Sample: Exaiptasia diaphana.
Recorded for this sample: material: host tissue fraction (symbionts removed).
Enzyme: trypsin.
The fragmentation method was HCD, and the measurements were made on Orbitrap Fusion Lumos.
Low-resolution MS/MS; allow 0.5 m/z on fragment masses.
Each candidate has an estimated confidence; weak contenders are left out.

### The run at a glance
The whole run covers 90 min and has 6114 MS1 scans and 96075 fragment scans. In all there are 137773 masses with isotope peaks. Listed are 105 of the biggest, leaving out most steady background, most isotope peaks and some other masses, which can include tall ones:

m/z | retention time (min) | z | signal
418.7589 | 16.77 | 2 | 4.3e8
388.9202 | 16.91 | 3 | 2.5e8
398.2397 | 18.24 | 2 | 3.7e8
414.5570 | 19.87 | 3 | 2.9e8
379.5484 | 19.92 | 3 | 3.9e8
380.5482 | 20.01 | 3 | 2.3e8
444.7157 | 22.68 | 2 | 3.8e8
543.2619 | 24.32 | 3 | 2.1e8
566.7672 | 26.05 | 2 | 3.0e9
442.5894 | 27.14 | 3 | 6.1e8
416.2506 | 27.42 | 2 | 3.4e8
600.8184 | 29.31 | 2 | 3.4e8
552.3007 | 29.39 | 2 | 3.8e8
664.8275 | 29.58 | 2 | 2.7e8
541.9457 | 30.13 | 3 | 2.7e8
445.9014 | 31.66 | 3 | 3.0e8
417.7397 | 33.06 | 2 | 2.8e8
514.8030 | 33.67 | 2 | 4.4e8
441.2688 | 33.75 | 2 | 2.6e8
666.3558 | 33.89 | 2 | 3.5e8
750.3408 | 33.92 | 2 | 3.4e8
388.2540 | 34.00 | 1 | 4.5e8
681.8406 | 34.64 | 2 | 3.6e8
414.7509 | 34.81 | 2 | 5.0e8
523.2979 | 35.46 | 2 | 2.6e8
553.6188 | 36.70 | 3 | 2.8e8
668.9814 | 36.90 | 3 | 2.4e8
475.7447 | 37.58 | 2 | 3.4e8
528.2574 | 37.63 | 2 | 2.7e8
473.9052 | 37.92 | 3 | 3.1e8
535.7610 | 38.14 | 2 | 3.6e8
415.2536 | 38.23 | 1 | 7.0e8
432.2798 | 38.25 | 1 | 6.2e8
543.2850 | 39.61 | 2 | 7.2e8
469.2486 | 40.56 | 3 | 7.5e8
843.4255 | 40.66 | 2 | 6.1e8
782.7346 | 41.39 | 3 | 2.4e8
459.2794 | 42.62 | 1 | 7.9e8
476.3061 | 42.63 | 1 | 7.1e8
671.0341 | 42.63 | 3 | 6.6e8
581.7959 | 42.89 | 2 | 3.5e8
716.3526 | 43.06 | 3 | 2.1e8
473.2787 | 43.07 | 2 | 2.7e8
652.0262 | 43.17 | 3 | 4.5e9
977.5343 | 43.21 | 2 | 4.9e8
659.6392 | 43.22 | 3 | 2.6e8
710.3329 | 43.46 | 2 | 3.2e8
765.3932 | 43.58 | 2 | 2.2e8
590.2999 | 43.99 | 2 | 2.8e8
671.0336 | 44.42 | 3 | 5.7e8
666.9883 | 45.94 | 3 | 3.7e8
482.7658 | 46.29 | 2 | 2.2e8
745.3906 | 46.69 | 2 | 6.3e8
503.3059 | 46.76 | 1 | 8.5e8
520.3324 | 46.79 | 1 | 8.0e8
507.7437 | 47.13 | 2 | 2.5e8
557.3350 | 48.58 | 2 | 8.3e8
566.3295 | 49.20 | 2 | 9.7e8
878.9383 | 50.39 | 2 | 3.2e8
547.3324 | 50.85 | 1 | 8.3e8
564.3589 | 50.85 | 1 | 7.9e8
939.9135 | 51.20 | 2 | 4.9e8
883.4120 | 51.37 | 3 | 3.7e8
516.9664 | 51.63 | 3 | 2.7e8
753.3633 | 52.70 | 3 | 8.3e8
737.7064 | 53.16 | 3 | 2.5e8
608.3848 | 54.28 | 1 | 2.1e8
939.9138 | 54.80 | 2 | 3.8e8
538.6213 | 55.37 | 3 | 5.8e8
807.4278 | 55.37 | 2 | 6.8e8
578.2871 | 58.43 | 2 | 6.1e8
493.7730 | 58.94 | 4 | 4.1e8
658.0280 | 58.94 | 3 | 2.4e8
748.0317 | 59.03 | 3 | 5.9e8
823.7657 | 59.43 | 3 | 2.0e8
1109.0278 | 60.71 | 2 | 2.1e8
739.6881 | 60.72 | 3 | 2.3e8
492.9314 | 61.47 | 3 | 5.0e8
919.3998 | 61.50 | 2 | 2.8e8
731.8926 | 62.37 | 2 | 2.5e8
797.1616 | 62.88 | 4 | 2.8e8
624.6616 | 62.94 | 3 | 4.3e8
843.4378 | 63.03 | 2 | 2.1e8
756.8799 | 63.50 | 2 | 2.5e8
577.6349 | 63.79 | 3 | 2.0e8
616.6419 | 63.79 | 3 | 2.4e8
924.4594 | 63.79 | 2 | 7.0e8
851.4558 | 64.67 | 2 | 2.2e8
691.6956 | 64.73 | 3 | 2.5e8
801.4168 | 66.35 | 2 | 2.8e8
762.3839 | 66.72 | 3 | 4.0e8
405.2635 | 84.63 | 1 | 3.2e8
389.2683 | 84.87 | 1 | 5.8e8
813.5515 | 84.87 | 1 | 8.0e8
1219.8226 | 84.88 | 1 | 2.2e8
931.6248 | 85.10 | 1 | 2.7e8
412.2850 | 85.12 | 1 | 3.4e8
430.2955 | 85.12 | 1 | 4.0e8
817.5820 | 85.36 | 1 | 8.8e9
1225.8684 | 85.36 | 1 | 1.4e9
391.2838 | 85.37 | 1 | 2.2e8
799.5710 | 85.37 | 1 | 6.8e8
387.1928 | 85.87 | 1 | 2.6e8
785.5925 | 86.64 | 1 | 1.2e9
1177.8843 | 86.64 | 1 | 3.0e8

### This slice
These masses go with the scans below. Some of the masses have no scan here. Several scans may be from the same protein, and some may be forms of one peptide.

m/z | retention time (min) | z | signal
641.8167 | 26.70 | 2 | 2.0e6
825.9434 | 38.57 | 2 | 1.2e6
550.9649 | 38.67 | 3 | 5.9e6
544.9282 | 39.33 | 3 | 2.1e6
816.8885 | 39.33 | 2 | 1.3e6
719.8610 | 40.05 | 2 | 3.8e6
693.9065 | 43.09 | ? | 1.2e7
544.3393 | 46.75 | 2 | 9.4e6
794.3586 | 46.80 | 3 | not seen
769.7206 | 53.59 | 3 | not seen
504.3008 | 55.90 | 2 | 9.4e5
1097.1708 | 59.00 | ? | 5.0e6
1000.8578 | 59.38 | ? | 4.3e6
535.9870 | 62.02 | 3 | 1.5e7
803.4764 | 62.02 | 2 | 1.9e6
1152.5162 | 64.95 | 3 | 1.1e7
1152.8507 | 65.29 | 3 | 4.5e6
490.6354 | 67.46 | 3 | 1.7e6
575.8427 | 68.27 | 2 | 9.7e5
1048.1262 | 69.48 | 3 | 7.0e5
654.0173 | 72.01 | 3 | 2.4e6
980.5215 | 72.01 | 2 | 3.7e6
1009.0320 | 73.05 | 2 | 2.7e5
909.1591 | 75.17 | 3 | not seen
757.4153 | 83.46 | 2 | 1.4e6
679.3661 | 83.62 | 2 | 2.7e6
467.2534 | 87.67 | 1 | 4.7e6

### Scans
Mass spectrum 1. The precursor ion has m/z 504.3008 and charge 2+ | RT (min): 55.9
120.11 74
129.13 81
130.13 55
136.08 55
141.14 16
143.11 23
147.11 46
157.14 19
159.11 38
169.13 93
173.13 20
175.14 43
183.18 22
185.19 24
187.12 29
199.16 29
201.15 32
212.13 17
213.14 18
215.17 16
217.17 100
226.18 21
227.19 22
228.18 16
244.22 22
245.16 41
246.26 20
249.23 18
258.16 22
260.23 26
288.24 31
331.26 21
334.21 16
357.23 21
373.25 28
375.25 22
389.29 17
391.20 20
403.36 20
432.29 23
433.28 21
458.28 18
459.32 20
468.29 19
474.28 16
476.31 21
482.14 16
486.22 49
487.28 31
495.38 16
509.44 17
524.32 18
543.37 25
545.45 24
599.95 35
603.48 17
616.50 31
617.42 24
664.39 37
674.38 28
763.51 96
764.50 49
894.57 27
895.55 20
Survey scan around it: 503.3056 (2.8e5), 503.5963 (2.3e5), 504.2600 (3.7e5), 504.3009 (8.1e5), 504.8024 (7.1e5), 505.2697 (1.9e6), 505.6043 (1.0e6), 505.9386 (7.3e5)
Peak identities:
147.11,y1
260.23,y2
331.26,y3
432.29,y4
545.45,y5
616.50,y6
763.51,y7
894.57,y8
245.16,b2
129.13,y1-H2O
227.19,b2-H2O
217.17,a2
495.38,precursor-H2O^2
120.11,Imm-F
764.50,y7 13C
895.55,y8 13C
Rank 1: IMFALTAIK [0.99]
Source protein: Small ribosomal subunit protein uS13 (A0A913XA48)

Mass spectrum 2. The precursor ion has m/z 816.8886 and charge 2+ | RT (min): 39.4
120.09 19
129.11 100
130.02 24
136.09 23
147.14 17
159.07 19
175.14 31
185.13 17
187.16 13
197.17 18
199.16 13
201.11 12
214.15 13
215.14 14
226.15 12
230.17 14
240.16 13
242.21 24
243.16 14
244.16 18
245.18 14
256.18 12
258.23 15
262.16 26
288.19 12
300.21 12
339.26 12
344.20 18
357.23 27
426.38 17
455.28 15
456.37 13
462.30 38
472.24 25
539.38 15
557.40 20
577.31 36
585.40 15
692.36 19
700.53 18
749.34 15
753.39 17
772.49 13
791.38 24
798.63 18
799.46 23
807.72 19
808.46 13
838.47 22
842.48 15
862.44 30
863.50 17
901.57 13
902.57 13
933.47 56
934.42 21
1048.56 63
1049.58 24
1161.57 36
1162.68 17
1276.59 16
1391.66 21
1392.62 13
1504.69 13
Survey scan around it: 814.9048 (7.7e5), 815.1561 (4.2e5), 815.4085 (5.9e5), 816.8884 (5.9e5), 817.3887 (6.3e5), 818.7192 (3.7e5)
Peak identities:
175.14,y1
262.16,y2
462.30,y4
577.31,y5
692.36,y6
791.38,y7
862.44,y8
933.47,y9
1048.56,y10
1161.57,y11
1276.59,y12
1391.66,y13
1504.69,y14
242.21,b2
357.23,b3
472.24,b4
585.40,b5
700.53,b6
842.48,b8
244.16,y2-H2O
339.26,b3-H2O
455.28,b4-NH3
753.39,b7-H2O
214.15,a2
557.40,a5
863.50,y8 13C
934.42,y9 13C
1049.58,y10 13C
1162.68,y11 13C
1392.62,y13 13C
Rank 1: KLDDLDAAVDDAESR [0.99]
Source protein: Calponin-homology (CH) domain-containing protein (A0A913YNW9)

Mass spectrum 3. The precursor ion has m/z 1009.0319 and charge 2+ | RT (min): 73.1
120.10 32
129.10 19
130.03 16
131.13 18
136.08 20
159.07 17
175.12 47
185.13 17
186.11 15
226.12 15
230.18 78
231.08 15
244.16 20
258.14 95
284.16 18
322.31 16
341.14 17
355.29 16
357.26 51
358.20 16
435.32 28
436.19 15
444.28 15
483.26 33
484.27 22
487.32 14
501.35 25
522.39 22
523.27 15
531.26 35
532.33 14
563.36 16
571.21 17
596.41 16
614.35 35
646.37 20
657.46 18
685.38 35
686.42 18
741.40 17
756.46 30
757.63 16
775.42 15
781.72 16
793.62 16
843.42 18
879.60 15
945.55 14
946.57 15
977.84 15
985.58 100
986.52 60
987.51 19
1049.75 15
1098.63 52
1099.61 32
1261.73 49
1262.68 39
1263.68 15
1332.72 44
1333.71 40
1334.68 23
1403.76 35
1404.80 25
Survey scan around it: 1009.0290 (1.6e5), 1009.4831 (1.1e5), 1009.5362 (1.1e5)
Peak identities:
175.12,y1
531.26,y4
646.37,y5
775.42,y6
985.58,y8
1098.63,y9
1261.73,y10
1332.72,y11
1403.76,y12
159.07,b1
258.14,b2
357.26,b3
444.28,b4
501.35,b5
614.35,b6
685.38,b7
756.46,b8
483.26,b5-H2O
596.41,b6-H2O
131.13,a1
230.18,a2
657.46,a7
136.08,Imm-Y
358.20,b3 13C
532.33,y4 13C
686.42,b7 13C
757.63,b8 13C
986.52,y8 13C
1099.61,y9 13C
1262.68,y10 13C
1333.71,y11 13C
1404.80,y12 13C
Rank 1: (+57.02)-TVVSGLAAYLPLEDLQDR [0.90]
Source protein: Tyrosine--tRNA ligase (A0A913X7R6)

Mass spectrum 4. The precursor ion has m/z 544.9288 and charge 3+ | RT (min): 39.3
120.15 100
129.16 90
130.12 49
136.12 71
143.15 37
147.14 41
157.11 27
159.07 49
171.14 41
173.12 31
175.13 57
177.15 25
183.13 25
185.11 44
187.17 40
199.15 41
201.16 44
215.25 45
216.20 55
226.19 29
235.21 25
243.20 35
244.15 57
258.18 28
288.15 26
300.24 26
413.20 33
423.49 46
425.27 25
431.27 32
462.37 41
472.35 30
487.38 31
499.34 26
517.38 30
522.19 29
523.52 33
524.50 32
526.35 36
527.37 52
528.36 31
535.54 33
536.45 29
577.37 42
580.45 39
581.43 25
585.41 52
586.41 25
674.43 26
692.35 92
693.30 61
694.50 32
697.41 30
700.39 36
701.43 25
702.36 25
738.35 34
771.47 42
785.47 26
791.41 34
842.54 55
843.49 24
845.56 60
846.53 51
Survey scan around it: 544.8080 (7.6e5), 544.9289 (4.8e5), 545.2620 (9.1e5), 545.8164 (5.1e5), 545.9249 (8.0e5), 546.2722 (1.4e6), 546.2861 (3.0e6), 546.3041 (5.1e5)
Same neutral mass as scan 2, at another charge and at about the same time. Recurring here: that scan's b5, b6, b8, y1, y4, y5, y6 and y7.
Peak identities:
175.13,y1
462.37,y4
577.37,y5
692.35,y6
791.41,y7
472.35,b4
585.41,b5
700.39,b6
771.47,b7
842.54,b8
157.11,y1-H2O
674.43,y6-H2O
843.49,b8 13C
Rank 1: KLDDLDAAVDDAESR [0.99]
Source protein: Calponin-homology (CH) domain-containing protein (A0A913YNW9)

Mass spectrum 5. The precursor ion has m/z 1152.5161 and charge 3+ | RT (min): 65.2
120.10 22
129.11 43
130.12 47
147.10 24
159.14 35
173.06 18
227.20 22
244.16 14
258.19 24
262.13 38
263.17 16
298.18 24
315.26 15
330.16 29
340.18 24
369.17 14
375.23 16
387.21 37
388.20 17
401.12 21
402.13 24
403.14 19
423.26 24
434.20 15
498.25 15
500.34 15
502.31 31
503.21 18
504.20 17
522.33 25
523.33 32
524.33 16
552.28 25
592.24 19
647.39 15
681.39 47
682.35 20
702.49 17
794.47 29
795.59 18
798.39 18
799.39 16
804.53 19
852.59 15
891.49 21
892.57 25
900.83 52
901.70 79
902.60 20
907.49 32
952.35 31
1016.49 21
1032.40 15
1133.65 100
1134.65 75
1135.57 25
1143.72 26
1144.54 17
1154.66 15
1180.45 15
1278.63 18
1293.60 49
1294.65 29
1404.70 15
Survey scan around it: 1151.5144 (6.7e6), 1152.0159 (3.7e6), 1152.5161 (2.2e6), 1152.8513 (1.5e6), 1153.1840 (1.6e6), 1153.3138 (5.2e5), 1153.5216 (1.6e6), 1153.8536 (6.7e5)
Peak identities:
147.10,y1
423.26,y3
552.28,y4
681.39,y5
794.47,y6
907.49,y7
1133.65,y9
1293.60,y10
647.39,y10^2
315.26,b2
592.24,b4
891.49,b7
129.11,y1-H2O
130.12,y1-NH3
258.19,y2-H2O
1404.70,y11-NH3
298.18,b2-NH3
804.53,b13^2 or b6
120.10,Imm-F
159.14,Imm-W
682.35,y5 13C
795.59,y6 13C
1134.65,y9 13C
1294.65,y10 13C
Rank 1: WKNYPDSDNTWEAQEGLQC(+57.02)PELIEEFEK [0.90]
Source protein: Chromo domain-containing protein (A0A913WR29)

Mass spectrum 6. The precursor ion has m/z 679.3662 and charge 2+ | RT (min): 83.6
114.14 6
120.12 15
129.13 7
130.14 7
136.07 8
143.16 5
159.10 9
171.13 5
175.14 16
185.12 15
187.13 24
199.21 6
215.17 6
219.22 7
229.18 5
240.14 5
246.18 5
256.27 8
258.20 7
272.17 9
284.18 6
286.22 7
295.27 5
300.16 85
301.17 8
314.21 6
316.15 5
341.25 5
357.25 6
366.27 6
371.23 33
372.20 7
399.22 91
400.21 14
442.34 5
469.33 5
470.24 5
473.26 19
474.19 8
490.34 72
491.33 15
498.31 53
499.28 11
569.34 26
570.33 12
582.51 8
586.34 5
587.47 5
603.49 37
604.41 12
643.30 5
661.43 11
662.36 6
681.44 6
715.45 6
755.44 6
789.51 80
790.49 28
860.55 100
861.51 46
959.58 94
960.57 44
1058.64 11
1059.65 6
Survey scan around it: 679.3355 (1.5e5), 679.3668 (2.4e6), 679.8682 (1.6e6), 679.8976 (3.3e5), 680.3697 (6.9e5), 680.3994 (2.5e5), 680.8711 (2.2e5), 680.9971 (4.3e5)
Peak identities:
175.14,y1
246.18,y2
490.34,y4
603.49,y5
789.51,y6
860.55,y7
959.58,y8
1058.64,y9
114.14,b1
185.12,b2
300.16,b3
399.22,b4
498.31,b5
569.34,b6
755.44,b7
229.18,y2-NH3
473.26,y4-NH3
586.34,y5-NH3
272.17,a3
371.23,a4
470.24,a5
120.12,Imm-F
159.10,Imm-W
400.21,b4 13C
474.19,y4-NH3 13C
491.33,y4 13C
499.28,b5 13C
570.33,b6 13C
604.41,y5 13C
790.49,y6 13C
861.51,y7 13C
960.57,y8 13C
1059.65,y9 13C
Rank 1: (+42.01)-AADVVAWLPFAR [0.99]
Source protein: BTB domain-containing protein (A0A913XPE5)

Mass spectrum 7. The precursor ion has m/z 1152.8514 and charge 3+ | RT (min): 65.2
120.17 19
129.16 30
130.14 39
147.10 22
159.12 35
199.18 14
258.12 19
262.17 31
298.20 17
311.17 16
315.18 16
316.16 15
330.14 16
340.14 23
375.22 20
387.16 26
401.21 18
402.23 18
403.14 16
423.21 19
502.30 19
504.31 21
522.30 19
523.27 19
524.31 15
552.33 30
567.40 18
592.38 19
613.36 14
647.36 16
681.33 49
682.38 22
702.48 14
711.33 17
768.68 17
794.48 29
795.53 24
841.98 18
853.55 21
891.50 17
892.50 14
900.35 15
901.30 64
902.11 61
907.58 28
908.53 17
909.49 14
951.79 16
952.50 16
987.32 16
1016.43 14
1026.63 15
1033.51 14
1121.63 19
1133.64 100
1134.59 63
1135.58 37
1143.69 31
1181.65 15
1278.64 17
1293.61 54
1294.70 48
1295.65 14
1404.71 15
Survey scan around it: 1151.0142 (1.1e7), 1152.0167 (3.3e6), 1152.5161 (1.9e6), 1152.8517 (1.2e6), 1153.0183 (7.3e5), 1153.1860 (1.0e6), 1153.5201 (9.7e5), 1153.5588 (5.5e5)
Peak identities:
147.10,y1
423.21,y3
552.33,y4
681.33,y5
794.48,y6
907.58,y7
1133.64,y9
567.40,y9^2
1293.61,y10
647.36,y10^2
315.18,b2
592.38,b4
891.50,b7
129.16,y1-H2O
130.14,y1-NH3
258.12,y2-H2O
1404.71,y11-NH3
298.20,b2-NH3
401.21,a3
120.17,Imm-F
159.12,Imm-W
682.38,y5 13C
908.53,y7 13C
1134.59,y9 13C
1294.70,y10 13C
Rank 1: WKNYPDSDNTWEAQEGLQC(+57.02)PELIEEFEK as its M+1 isotope [0.98]
Source protein: Chromo domain-containing protein (A0A913WR29)

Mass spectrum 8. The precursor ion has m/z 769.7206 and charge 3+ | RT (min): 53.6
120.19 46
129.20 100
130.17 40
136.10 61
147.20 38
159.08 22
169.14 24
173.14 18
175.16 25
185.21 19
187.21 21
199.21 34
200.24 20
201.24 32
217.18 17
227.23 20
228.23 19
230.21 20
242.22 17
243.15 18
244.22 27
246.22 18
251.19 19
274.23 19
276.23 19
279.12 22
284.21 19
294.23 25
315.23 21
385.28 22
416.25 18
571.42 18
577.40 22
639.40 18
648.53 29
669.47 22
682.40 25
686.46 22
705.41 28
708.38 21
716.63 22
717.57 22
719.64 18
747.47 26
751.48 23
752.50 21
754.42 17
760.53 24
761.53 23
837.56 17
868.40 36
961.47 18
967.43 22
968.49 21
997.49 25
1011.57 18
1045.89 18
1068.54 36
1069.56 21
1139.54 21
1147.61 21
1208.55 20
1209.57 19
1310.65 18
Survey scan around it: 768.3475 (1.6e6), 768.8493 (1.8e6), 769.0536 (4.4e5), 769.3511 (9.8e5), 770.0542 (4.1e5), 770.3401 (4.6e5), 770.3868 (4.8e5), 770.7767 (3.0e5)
Peak identities:
175.16,y1
577.40,y4
705.41,y5
868.40,y6
997.49,y7
1068.54,y8
1139.54,y9
276.23,b2
187.21,b3^2
686.46,b6
1310.65,b13
669.47,b6-NH3
120.19,Imm-F
136.10,Imm-Y
1069.56,y8 13C
Rank 1: FKPVTLPGQEAAAEYQELC(+57.02)R [0.99]
Source protein: Receptor-type tyrosine-protein phosphatase N2-like (A0A913YAB1)

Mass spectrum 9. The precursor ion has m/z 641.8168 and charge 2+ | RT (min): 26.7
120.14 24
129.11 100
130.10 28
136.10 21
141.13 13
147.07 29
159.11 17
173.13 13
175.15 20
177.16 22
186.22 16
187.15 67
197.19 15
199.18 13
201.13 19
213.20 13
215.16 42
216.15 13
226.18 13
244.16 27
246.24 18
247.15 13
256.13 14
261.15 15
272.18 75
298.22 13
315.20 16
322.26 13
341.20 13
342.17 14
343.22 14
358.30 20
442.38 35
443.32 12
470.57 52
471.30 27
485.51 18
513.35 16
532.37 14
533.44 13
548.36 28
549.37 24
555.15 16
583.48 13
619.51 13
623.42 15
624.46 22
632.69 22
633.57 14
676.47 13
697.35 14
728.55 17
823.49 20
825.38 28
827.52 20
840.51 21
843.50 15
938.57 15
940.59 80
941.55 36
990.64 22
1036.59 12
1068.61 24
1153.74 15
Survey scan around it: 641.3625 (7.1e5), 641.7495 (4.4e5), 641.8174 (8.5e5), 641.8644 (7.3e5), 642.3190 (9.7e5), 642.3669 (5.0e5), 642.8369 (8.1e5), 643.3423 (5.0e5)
Peak identities:
147.07,y1
358.30,y3
471.30,y4
728.55,y6
843.50,y7
940.59,y8
470.57,y8^2
1068.61,y10
215.16,b2
272.18,b3
343.22,b4
555.15,b6
129.11,y1-H2O
226.18,y2-H2O
341.20,y3-NH3
197.19,b2-H2O
187.15,a2
315.20,a4
244.16,a3 or y2
941.55,y8 13C
Rank 1: DVGAPDEQLNPK [0.99]
Source protein: Tyrosine--tRNA ligase (A0A913X7R6)

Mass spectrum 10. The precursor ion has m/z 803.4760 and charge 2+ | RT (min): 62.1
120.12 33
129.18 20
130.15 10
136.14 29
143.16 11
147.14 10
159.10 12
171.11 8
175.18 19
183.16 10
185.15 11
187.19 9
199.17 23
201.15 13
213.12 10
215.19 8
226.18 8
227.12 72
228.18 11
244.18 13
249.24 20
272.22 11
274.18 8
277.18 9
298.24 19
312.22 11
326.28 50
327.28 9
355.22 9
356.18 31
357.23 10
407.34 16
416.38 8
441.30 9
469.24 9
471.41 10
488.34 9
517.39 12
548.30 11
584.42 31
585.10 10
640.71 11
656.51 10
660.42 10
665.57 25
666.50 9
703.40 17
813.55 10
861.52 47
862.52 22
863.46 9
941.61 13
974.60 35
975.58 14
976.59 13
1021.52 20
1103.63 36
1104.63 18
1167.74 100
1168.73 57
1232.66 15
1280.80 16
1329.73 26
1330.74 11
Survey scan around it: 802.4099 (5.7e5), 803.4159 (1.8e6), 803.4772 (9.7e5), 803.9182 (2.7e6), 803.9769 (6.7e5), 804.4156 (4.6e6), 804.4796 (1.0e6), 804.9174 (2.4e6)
Peak identities:
175.18,y1
666.50,y5
813.55,y6
407.34,y6^2
941.61,y7
1167.74,y9
584.42,y9^2
1280.80,y10
227.12,b2
326.28,b3
665.57,b6
199.17,a2
298.24,a3
120.12,Imm-F
1168.73,y9 13C
Rank 1: (+42.01)-ALVIPEKFQHILR [0.99]
Source protein: Small ribosomal subunit protein uS13 (A0A913XA48)

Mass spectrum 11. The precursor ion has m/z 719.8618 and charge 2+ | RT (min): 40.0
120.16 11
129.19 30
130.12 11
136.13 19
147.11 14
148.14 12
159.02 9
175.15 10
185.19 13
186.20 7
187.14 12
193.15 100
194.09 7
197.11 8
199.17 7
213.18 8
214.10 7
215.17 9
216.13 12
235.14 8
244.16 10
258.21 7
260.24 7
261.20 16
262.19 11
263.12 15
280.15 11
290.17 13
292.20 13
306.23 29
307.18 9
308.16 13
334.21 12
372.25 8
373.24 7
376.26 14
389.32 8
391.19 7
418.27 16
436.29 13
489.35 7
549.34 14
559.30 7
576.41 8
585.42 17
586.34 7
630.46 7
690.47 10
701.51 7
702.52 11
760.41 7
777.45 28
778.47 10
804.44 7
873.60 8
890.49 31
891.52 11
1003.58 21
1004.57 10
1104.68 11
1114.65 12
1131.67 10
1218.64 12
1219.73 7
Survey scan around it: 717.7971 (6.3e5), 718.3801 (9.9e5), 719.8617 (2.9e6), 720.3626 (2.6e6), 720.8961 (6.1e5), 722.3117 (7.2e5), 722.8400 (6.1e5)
Peak identities:
147.11,y1
261.20,y2
376.26,y3
489.35,y4
576.41,y5
690.47,y6
777.45,y7
389.32,y7^2
890.49,y8
1003.58,y9
1131.67,y10
1218.64,y11
308.16,b2
436.29,b3
549.34,b4
129.19,y1-H2O
244.16,y2-NH3
559.30,y5-NH3
760.41,y7-NH3
873.60,y8-NH3
1114.65,y10-NH3
290.17,b2-H2O
418.27,b3-H2O
193.15,a1
280.15,a2
136.13,Imm-Y
778.47,y7 13C
891.52,y8 13C
1004.57,y9 13C
1219.73,y11 13C
Rank 1: (+57.02)-YSQLLSNSLDNK [0.85]
Source protein: Small ribosomal subunit protein uS13 (A0A913XA48)

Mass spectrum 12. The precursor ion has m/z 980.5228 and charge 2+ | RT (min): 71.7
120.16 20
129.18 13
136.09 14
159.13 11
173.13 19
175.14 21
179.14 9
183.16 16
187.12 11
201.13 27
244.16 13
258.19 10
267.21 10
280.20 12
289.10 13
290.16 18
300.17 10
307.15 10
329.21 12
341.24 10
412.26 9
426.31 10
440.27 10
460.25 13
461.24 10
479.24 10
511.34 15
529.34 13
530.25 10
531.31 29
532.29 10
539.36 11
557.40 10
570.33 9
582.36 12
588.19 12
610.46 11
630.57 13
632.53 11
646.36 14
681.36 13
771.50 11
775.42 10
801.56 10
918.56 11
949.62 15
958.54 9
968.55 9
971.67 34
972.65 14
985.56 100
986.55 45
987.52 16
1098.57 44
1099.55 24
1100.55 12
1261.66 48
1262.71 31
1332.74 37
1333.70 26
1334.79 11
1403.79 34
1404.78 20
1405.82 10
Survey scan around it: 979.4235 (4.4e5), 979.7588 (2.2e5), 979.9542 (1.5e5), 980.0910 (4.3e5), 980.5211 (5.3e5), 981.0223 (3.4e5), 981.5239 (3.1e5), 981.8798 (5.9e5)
Against scan 3, this peptide measures about 57.02 Da lighter. Shared peaks include scan 3's y4, y5, y6, y8, y9, y10, y11 and y12. Shifted by that mass: that scan's b2 to 201.13, b3 to 300.17, b6 to 557.40.
Peak identities:
175.14,y1
290.16,y2
531.31,y4
646.36,y5
775.42,y6
985.56,y8
1098.57,y9
1261.66,y10
1332.74,y11
1403.79,y12
201.13,b2
300.17,b3
557.40,b6
968.55,y8-NH3
183.16,b2-H2O
426.31,b5-H2O
539.36,b6-H2O
610.46,b7-H2O
681.36,b8-H2O
173.13,a2
529.34,a6
971.67,precursor-H2O^2
136.09,Imm-Y
532.29,y4 13C
986.55,y8 13C
1099.55,y9 13C
1262.71,y10 13C
1333.70,y11 13C
1404.78,y12 13C
Rank 1: TVVSGLAAYLPLEDLQDR [0.99]
Source protein: Tyrosine--tRNA ligase (A0A913X7R6)

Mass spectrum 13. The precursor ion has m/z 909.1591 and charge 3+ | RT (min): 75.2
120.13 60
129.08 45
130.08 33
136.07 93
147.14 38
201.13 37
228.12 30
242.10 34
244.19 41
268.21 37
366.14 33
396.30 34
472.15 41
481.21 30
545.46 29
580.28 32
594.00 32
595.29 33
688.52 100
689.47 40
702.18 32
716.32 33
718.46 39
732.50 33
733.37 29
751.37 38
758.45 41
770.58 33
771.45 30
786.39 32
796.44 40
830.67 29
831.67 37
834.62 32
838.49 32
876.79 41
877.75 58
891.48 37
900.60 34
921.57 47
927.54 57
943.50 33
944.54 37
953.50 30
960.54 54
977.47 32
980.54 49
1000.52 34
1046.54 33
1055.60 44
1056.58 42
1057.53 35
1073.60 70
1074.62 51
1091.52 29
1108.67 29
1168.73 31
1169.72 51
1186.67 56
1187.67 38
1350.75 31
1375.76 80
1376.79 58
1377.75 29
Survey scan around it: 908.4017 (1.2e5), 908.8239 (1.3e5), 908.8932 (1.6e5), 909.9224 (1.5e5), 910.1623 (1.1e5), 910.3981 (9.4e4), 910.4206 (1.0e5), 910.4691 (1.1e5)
Peak identities:
147.14,y1
796.44,y6
980.54,y8
1108.67,y9
1375.76,y12
688.52,y12^2
228.12,b2
960.54,b9
1073.60,b10
1186.67,b11
594.00,b11^2
129.08,y1-H2O
1091.52,y9-NH3
1055.60,b10-H2O
1168.73,b11-H2O
136.07,Imm-Y
1074.62,b10 13C
1187.67,b11 13C
1376.79,y12 13C
Rank 1: QVQHPLLSGLLYPGLQALDEEYLK as its M+1 isotope [0.90]
Source protein: Tyrosine--tRNA ligase (A0A913X7R6)

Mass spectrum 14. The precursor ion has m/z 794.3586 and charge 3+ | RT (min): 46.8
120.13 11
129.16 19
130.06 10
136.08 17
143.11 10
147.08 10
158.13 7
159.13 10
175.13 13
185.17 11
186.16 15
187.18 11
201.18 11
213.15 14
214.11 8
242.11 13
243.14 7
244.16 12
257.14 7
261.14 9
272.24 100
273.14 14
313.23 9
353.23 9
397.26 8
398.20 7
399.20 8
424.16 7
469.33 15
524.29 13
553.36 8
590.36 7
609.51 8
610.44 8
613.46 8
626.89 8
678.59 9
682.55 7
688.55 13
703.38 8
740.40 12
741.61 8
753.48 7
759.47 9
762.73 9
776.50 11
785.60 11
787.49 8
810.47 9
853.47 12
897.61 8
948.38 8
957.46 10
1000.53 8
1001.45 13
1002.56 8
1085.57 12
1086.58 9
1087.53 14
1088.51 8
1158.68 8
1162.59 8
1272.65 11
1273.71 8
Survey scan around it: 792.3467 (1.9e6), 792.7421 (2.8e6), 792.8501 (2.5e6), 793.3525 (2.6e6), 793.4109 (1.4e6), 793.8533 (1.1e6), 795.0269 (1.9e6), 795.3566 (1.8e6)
Peak identities:
175.13,y1
272.24,y2
524.29,y4
740.40,y6
853.47,y7
1000.53,y8
1087.53,y9
1158.68,y10
1272.65,y11
897.61,y16^2
244.16,b5^2
158.13,y1-NH3
213.15,b2-H2O
399.20,b4-NH3
469.33,b5-H2O
682.55,b14-H2O^2
120.13,Imm-F
136.08,Imm-Y
1088.51,y9 13C
1273.71,y11 13C
Rank 1: ETANATGSDYVNASFITDHDPR [0.99]
Source protein: Receptor-type tyrosine-protein phosphatase N2-like (A0A913YAB1)

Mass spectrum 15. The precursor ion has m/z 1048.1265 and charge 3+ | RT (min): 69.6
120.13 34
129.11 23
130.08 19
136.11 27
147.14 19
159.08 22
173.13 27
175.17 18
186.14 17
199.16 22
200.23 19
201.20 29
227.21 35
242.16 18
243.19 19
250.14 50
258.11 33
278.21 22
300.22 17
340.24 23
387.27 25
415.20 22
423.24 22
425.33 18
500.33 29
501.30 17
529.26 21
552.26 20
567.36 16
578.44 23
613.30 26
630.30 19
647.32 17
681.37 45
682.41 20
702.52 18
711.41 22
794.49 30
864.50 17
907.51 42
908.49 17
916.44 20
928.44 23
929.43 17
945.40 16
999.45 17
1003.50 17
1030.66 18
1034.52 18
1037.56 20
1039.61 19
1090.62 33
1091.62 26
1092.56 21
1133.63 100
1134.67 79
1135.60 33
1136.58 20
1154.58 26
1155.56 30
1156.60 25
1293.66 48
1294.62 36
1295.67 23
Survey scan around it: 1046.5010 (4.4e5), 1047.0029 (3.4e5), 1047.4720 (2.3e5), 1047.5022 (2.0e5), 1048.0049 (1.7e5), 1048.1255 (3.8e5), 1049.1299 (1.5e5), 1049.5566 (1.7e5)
Peak identities:
147.14,y1
423.24,y3
552.26,y4
681.37,y5
794.49,y6
907.51,y7
1133.63,y9
567.36,y9^2
1293.66,y10
278.21,b2
129.11,y1-H2O
250.14,a2
647.32,y10^2 or b11^2
711.41,y11^2 or b12^2
120.13,Imm-F
136.11,Imm-Y
159.08,Imm-W
682.41,y5 13C
908.49,y7 13C
1134.67,y9 13C
1294.62,y10 13C
Rank 1: NYPDSDNTWEAQEGLQC(+57.02)PELIEEFEK as its M+1 isotope [0.90]
Source protein: Chromo domain-containing protein (A0A913WR29)

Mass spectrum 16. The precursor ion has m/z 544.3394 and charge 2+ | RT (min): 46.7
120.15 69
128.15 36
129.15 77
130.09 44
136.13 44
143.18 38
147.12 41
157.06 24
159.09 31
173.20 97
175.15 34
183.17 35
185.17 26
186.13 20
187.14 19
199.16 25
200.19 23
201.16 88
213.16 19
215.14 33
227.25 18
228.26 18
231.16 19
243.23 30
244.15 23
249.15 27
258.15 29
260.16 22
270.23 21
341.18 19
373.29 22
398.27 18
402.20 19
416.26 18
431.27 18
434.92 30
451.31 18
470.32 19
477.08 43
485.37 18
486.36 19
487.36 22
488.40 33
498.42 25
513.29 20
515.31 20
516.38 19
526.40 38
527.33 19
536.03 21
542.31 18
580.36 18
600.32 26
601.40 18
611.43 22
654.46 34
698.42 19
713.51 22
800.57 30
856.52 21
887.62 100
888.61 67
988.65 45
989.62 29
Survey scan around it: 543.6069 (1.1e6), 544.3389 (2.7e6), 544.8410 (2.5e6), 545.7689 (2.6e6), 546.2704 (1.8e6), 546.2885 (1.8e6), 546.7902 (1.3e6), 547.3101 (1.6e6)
Peak identities:
147.12,y1
373.29,y3
486.36,y4
600.32,y5
713.51,y6
800.57,y7
887.62,y8
988.65,y9
201.16,b2
488.40,b5
129.15,y1-H2O
243.23,y2-NH3
183.17,b2-H2O
270.23,b3-H2O
470.32,b5-H2O
698.42,b7-NH3
173.20,a2
260.16,a3 or y2
888.61,y8 13C
989.62,y9 13C
Rank 1: VTSSLNILLK [0.99]
Source protein: Calponin-homology (CH) domain-containing protein (A0A913YNW9)

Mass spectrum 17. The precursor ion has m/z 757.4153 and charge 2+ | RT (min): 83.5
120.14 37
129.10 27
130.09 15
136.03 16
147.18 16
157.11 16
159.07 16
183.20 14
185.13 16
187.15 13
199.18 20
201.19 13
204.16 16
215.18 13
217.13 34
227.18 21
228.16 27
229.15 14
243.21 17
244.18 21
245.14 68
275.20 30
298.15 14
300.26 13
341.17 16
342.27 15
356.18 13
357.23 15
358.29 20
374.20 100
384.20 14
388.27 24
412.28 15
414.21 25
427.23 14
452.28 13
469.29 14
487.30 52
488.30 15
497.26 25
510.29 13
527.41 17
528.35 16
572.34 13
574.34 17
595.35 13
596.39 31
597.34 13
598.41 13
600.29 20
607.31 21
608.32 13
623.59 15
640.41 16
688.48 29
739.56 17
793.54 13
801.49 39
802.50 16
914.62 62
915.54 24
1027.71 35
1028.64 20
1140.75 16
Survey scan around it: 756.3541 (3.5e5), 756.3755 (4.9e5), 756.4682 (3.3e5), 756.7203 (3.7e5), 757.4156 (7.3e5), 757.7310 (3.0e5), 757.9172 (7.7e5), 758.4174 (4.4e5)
Peak identities:
147.18,y1
204.16,y2
275.20,y3
388.27,y4
574.34,y5
688.48,y6
801.49,y7
914.62,y8
1027.71,y9
1140.75,y10
245.14,b2
374.20,b3
487.30,b4
600.29,b5
187.15,y2-NH3
227.18,b2-H2O
356.18,b3-H2O
469.29,b4-H2O
217.13,a2
572.34,a5
159.07,Imm-W
488.30,b4 13C
802.50,y7 13C
915.54,y8 13C
1028.64,y9 13C
Rank 1: DEELILLNWLAGK [0.99]
Source protein: Calponin-homology (CH) domain-containing protein (A0A913YNW9)

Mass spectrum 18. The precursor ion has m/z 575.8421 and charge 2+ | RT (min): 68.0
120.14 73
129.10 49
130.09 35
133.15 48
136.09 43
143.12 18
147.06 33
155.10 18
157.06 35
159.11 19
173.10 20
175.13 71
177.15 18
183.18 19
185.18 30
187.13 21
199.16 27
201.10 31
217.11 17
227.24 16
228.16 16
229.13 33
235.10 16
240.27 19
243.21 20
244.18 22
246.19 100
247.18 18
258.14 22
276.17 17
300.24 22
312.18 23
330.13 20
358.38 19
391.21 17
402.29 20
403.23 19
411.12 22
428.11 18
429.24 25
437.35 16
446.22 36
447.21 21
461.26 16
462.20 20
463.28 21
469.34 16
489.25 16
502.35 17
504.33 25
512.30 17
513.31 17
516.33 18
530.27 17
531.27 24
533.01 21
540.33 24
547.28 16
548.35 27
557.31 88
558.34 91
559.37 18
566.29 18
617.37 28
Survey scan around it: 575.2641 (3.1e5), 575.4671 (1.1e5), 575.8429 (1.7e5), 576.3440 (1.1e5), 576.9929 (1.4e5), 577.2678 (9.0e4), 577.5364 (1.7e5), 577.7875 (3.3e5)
Peak identities: none
Rank 1: unassigned

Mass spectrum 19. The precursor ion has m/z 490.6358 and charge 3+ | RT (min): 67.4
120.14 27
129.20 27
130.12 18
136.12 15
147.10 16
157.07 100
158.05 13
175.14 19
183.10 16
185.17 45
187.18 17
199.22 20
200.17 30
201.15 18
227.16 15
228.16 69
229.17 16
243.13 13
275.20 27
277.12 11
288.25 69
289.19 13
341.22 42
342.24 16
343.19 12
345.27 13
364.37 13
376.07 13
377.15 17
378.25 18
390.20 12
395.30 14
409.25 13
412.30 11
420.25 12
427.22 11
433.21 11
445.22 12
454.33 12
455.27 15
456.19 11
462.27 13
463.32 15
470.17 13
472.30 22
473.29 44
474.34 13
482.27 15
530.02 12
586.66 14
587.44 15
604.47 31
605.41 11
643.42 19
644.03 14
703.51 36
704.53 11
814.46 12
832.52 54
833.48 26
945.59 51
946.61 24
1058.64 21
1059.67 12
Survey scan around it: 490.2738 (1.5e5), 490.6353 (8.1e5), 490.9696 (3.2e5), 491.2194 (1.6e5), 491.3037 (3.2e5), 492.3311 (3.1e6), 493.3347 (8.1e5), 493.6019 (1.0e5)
Peak identities:
147.10,y1
275.20,y2
390.20,y3
604.47,y5
703.51,y6
832.52,y7
945.59,y8
473.29,y8^2
1058.64,y9
530.02,y9^2
643.42,y11^2
185.17,b2
412.30,b4
395.30,b4-NH3
157.07,a2
605.41,y5 13C
704.53,y6 13C
833.48,y7 13C
946.61,y8 13C
1059.67,y9 13C
Rank 1: ALLNLLEVLTDKK [0.99]
Source protein: Calponin-homology (CH) domain-containing protein (A0A913YNW9)

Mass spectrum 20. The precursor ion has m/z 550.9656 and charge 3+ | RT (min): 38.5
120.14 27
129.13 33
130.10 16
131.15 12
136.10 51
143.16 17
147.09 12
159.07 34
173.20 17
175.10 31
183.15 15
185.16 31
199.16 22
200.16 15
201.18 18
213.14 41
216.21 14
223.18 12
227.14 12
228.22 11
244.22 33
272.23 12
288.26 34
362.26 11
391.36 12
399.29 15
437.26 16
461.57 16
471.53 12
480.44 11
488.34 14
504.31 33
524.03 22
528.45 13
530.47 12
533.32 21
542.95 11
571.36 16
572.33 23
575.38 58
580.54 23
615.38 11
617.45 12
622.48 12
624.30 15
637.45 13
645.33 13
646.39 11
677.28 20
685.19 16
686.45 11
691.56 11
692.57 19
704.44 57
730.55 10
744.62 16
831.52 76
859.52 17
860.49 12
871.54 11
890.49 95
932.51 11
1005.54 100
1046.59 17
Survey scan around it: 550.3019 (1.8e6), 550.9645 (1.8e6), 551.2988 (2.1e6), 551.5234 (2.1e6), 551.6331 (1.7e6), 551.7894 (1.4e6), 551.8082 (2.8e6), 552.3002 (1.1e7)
Peak identities:
175.10,y1
288.26,y2
530.47,y4
645.33,y5
480.44,y8^2
1046.59,y9
524.03,y9^2
580.54,y10^2
744.62,y13^2
399.29,y3-NH3
362.26,b3-NH3
223.18,a2
136.10,Imm-Y
Rank 1: YSQLLSNSLDNKLR [0.99]
Source protein: Small ribosomal subunit protein uS13 (A0A913XA48)

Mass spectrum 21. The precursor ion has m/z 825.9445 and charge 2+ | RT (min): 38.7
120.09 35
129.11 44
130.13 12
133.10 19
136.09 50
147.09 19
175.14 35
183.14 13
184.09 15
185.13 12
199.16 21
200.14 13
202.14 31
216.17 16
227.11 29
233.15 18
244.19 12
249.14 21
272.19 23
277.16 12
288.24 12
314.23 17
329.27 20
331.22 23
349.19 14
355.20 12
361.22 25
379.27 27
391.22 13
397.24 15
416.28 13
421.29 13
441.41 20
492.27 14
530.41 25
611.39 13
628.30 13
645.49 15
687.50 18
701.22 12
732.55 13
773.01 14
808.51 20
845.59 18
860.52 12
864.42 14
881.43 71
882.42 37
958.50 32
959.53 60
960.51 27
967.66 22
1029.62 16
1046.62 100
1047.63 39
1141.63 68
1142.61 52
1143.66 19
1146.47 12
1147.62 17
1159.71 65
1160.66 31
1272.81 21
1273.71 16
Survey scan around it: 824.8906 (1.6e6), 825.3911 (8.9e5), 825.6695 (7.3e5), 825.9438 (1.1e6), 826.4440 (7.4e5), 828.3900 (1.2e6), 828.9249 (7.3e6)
The same neutral mass as scan 20, at another charge and at about the same time. Shared peaks include that scan's y1, y2, y4, y5 and y9.
Peak identities:
175.14,y1
288.24,y2
416.28,y3
530.41,y4
645.49,y5
845.59,y7
959.53,y8
1046.62,y9
1159.71,y10
1272.81,y11
701.22,y12^2
379.27,b3
492.27,b4
1029.62,y9-NH3
233.15,b2-H2O
361.22,b3-H2O
960.51,y8 13C
1047.63,y9 13C
1160.66,y10 13C
1273.71,y11 13C
Rank 1: YSQLLSNSLDNKLR [0.99]
Source protein: Small ribosomal subunit protein uS13 (A0A913XA48)

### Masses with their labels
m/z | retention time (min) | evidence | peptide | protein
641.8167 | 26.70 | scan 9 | DVGAPDEQLNPK | Tyrosine--tRNA ligase (A0A913X7R6)
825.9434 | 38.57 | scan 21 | YSQLLSNSLDNKLR | Small ribosomal subunit protein uS13 (A0A913XA48)
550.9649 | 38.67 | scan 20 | YSQLLSNSLDNKLR | Small ribosomal subunit protein uS13 (A0A913XA48)
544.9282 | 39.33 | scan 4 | KLDDLDAAVDDAESR | Calponin-homology (CH) domain-containing protein (A0A913YNW9)
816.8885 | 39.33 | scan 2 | KLDDLDAAVDDAESR | Calponin-homology (CH) domain-containing protein (A0A913YNW9)
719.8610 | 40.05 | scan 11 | (+57.02)-YSQLLSNSLDNK | Small ribosomal subunit protein uS13 (A0A913XA48)
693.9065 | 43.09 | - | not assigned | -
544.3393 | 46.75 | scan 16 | VTSSLNILLK | Calponin-homology (CH) domain-containing protein (A0A913YNW9)
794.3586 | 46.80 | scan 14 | ETANATGSDYVNASFITDHDPR | Receptor-type tyrosine-protein phosphatase N2-like (A0A913YAB1)
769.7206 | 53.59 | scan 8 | FKPVTLPGQEAAAEYQELC(+57.02)R | Receptor-type tyrosine-protein phosphatase N2-like (A0A913YAB1)
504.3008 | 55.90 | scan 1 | IMFALTAIK | Small ribosomal subunit protein uS13 (A0A913XA48)
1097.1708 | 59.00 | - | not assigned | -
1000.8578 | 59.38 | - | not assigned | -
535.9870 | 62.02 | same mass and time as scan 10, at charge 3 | (+42.01)-ALVIPEKFQHILR | Small ribosomal subunit protein uS13 (A0A913XA48)
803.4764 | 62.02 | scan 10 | (+42.01)-ALVIPEKFQHILR | Small ribosomal subunit protein uS13 (A0A913XA48)
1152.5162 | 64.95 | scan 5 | WKNYPDSDNTWEAQEGLQC(+57.02)PELIEEFEK | Chromo domain-containing protein (A0A913WR29)
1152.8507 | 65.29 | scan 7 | WKNYPDSDNTWEAQEGLQC(+57.02)PELIEEFEK as its M+1 isotope | Chromo domain-containing protein (A0A913WR29)
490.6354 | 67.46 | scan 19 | ALLNLLEVLTDKK | Calponin-homology (CH) domain-containing protein (A0A913YNW9)
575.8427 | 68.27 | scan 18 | not assigned | -
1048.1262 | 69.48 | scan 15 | NYPDSDNTWEAQEGLQC(+57.02)PELIEEFEK as its M+1 isotope | Chromo domain-containing protein (A0A913WR29)
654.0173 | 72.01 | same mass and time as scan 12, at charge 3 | TVVSGLAAYLPLEDLQDR | Tyrosine--tRNA ligase (A0A913X7R6)
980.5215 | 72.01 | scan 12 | TVVSGLAAYLPLEDLQDR | Tyrosine--tRNA ligase (A0A913X7R6)
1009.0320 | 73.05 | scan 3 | (+57.02)-TVVSGLAAYLPLEDLQDR | Tyrosine--tRNA ligase (A0A913X7R6)
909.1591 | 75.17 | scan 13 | QVQHPLLSGLLYPGLQALDEEYLK as its M+1 isotope | Tyrosine--tRNA ligase (A0A913X7R6)
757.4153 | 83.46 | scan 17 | DEELILLNWLAGK | Calponin-homology (CH) domain-containing protein (A0A913YNW9)
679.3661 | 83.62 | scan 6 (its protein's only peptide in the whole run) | (+42.01)-AADVVAWLPFAR | BTB domain-containing protein (A0A913XPE5) (rests on one peptide)
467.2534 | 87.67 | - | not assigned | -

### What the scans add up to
- Scans 1, 10, 11, 20 and 21: 4 peptides of Small ribosomal subunit protein uS13 (A0A913XA48). These scans cover residues 2-14, 26-34 and 95-108 of its 154 residues.
- Scans 2, 4, 16, 17 and 19: 4 peptides of Calponin-homology (CH) domain-containing protein (A0A913YNW9). These scans cover residues 70-82, 352-366, 451-460 and 564-576 of its 794 residues.
- Scans 3, 9, 12 and 13: 3 peptides of Tyrosine--tRNA ligase (A0A913X7R6). These scans cover residues 206-229, 455-472 and 531-542 of its 585 residues.
- Scans 5, 7 and 15: 2 peptides of Chromo domain-containing protein (A0A913WR29). These scans cover residues 48-75 of its 205 residues.
- Scans 8 and 14: 2 peptides of Receptor-type tyrosine-protein phosphatase N2-like (A0A913YAB1). These scans cover residues 407-426 and 535-556 of its 759 residues.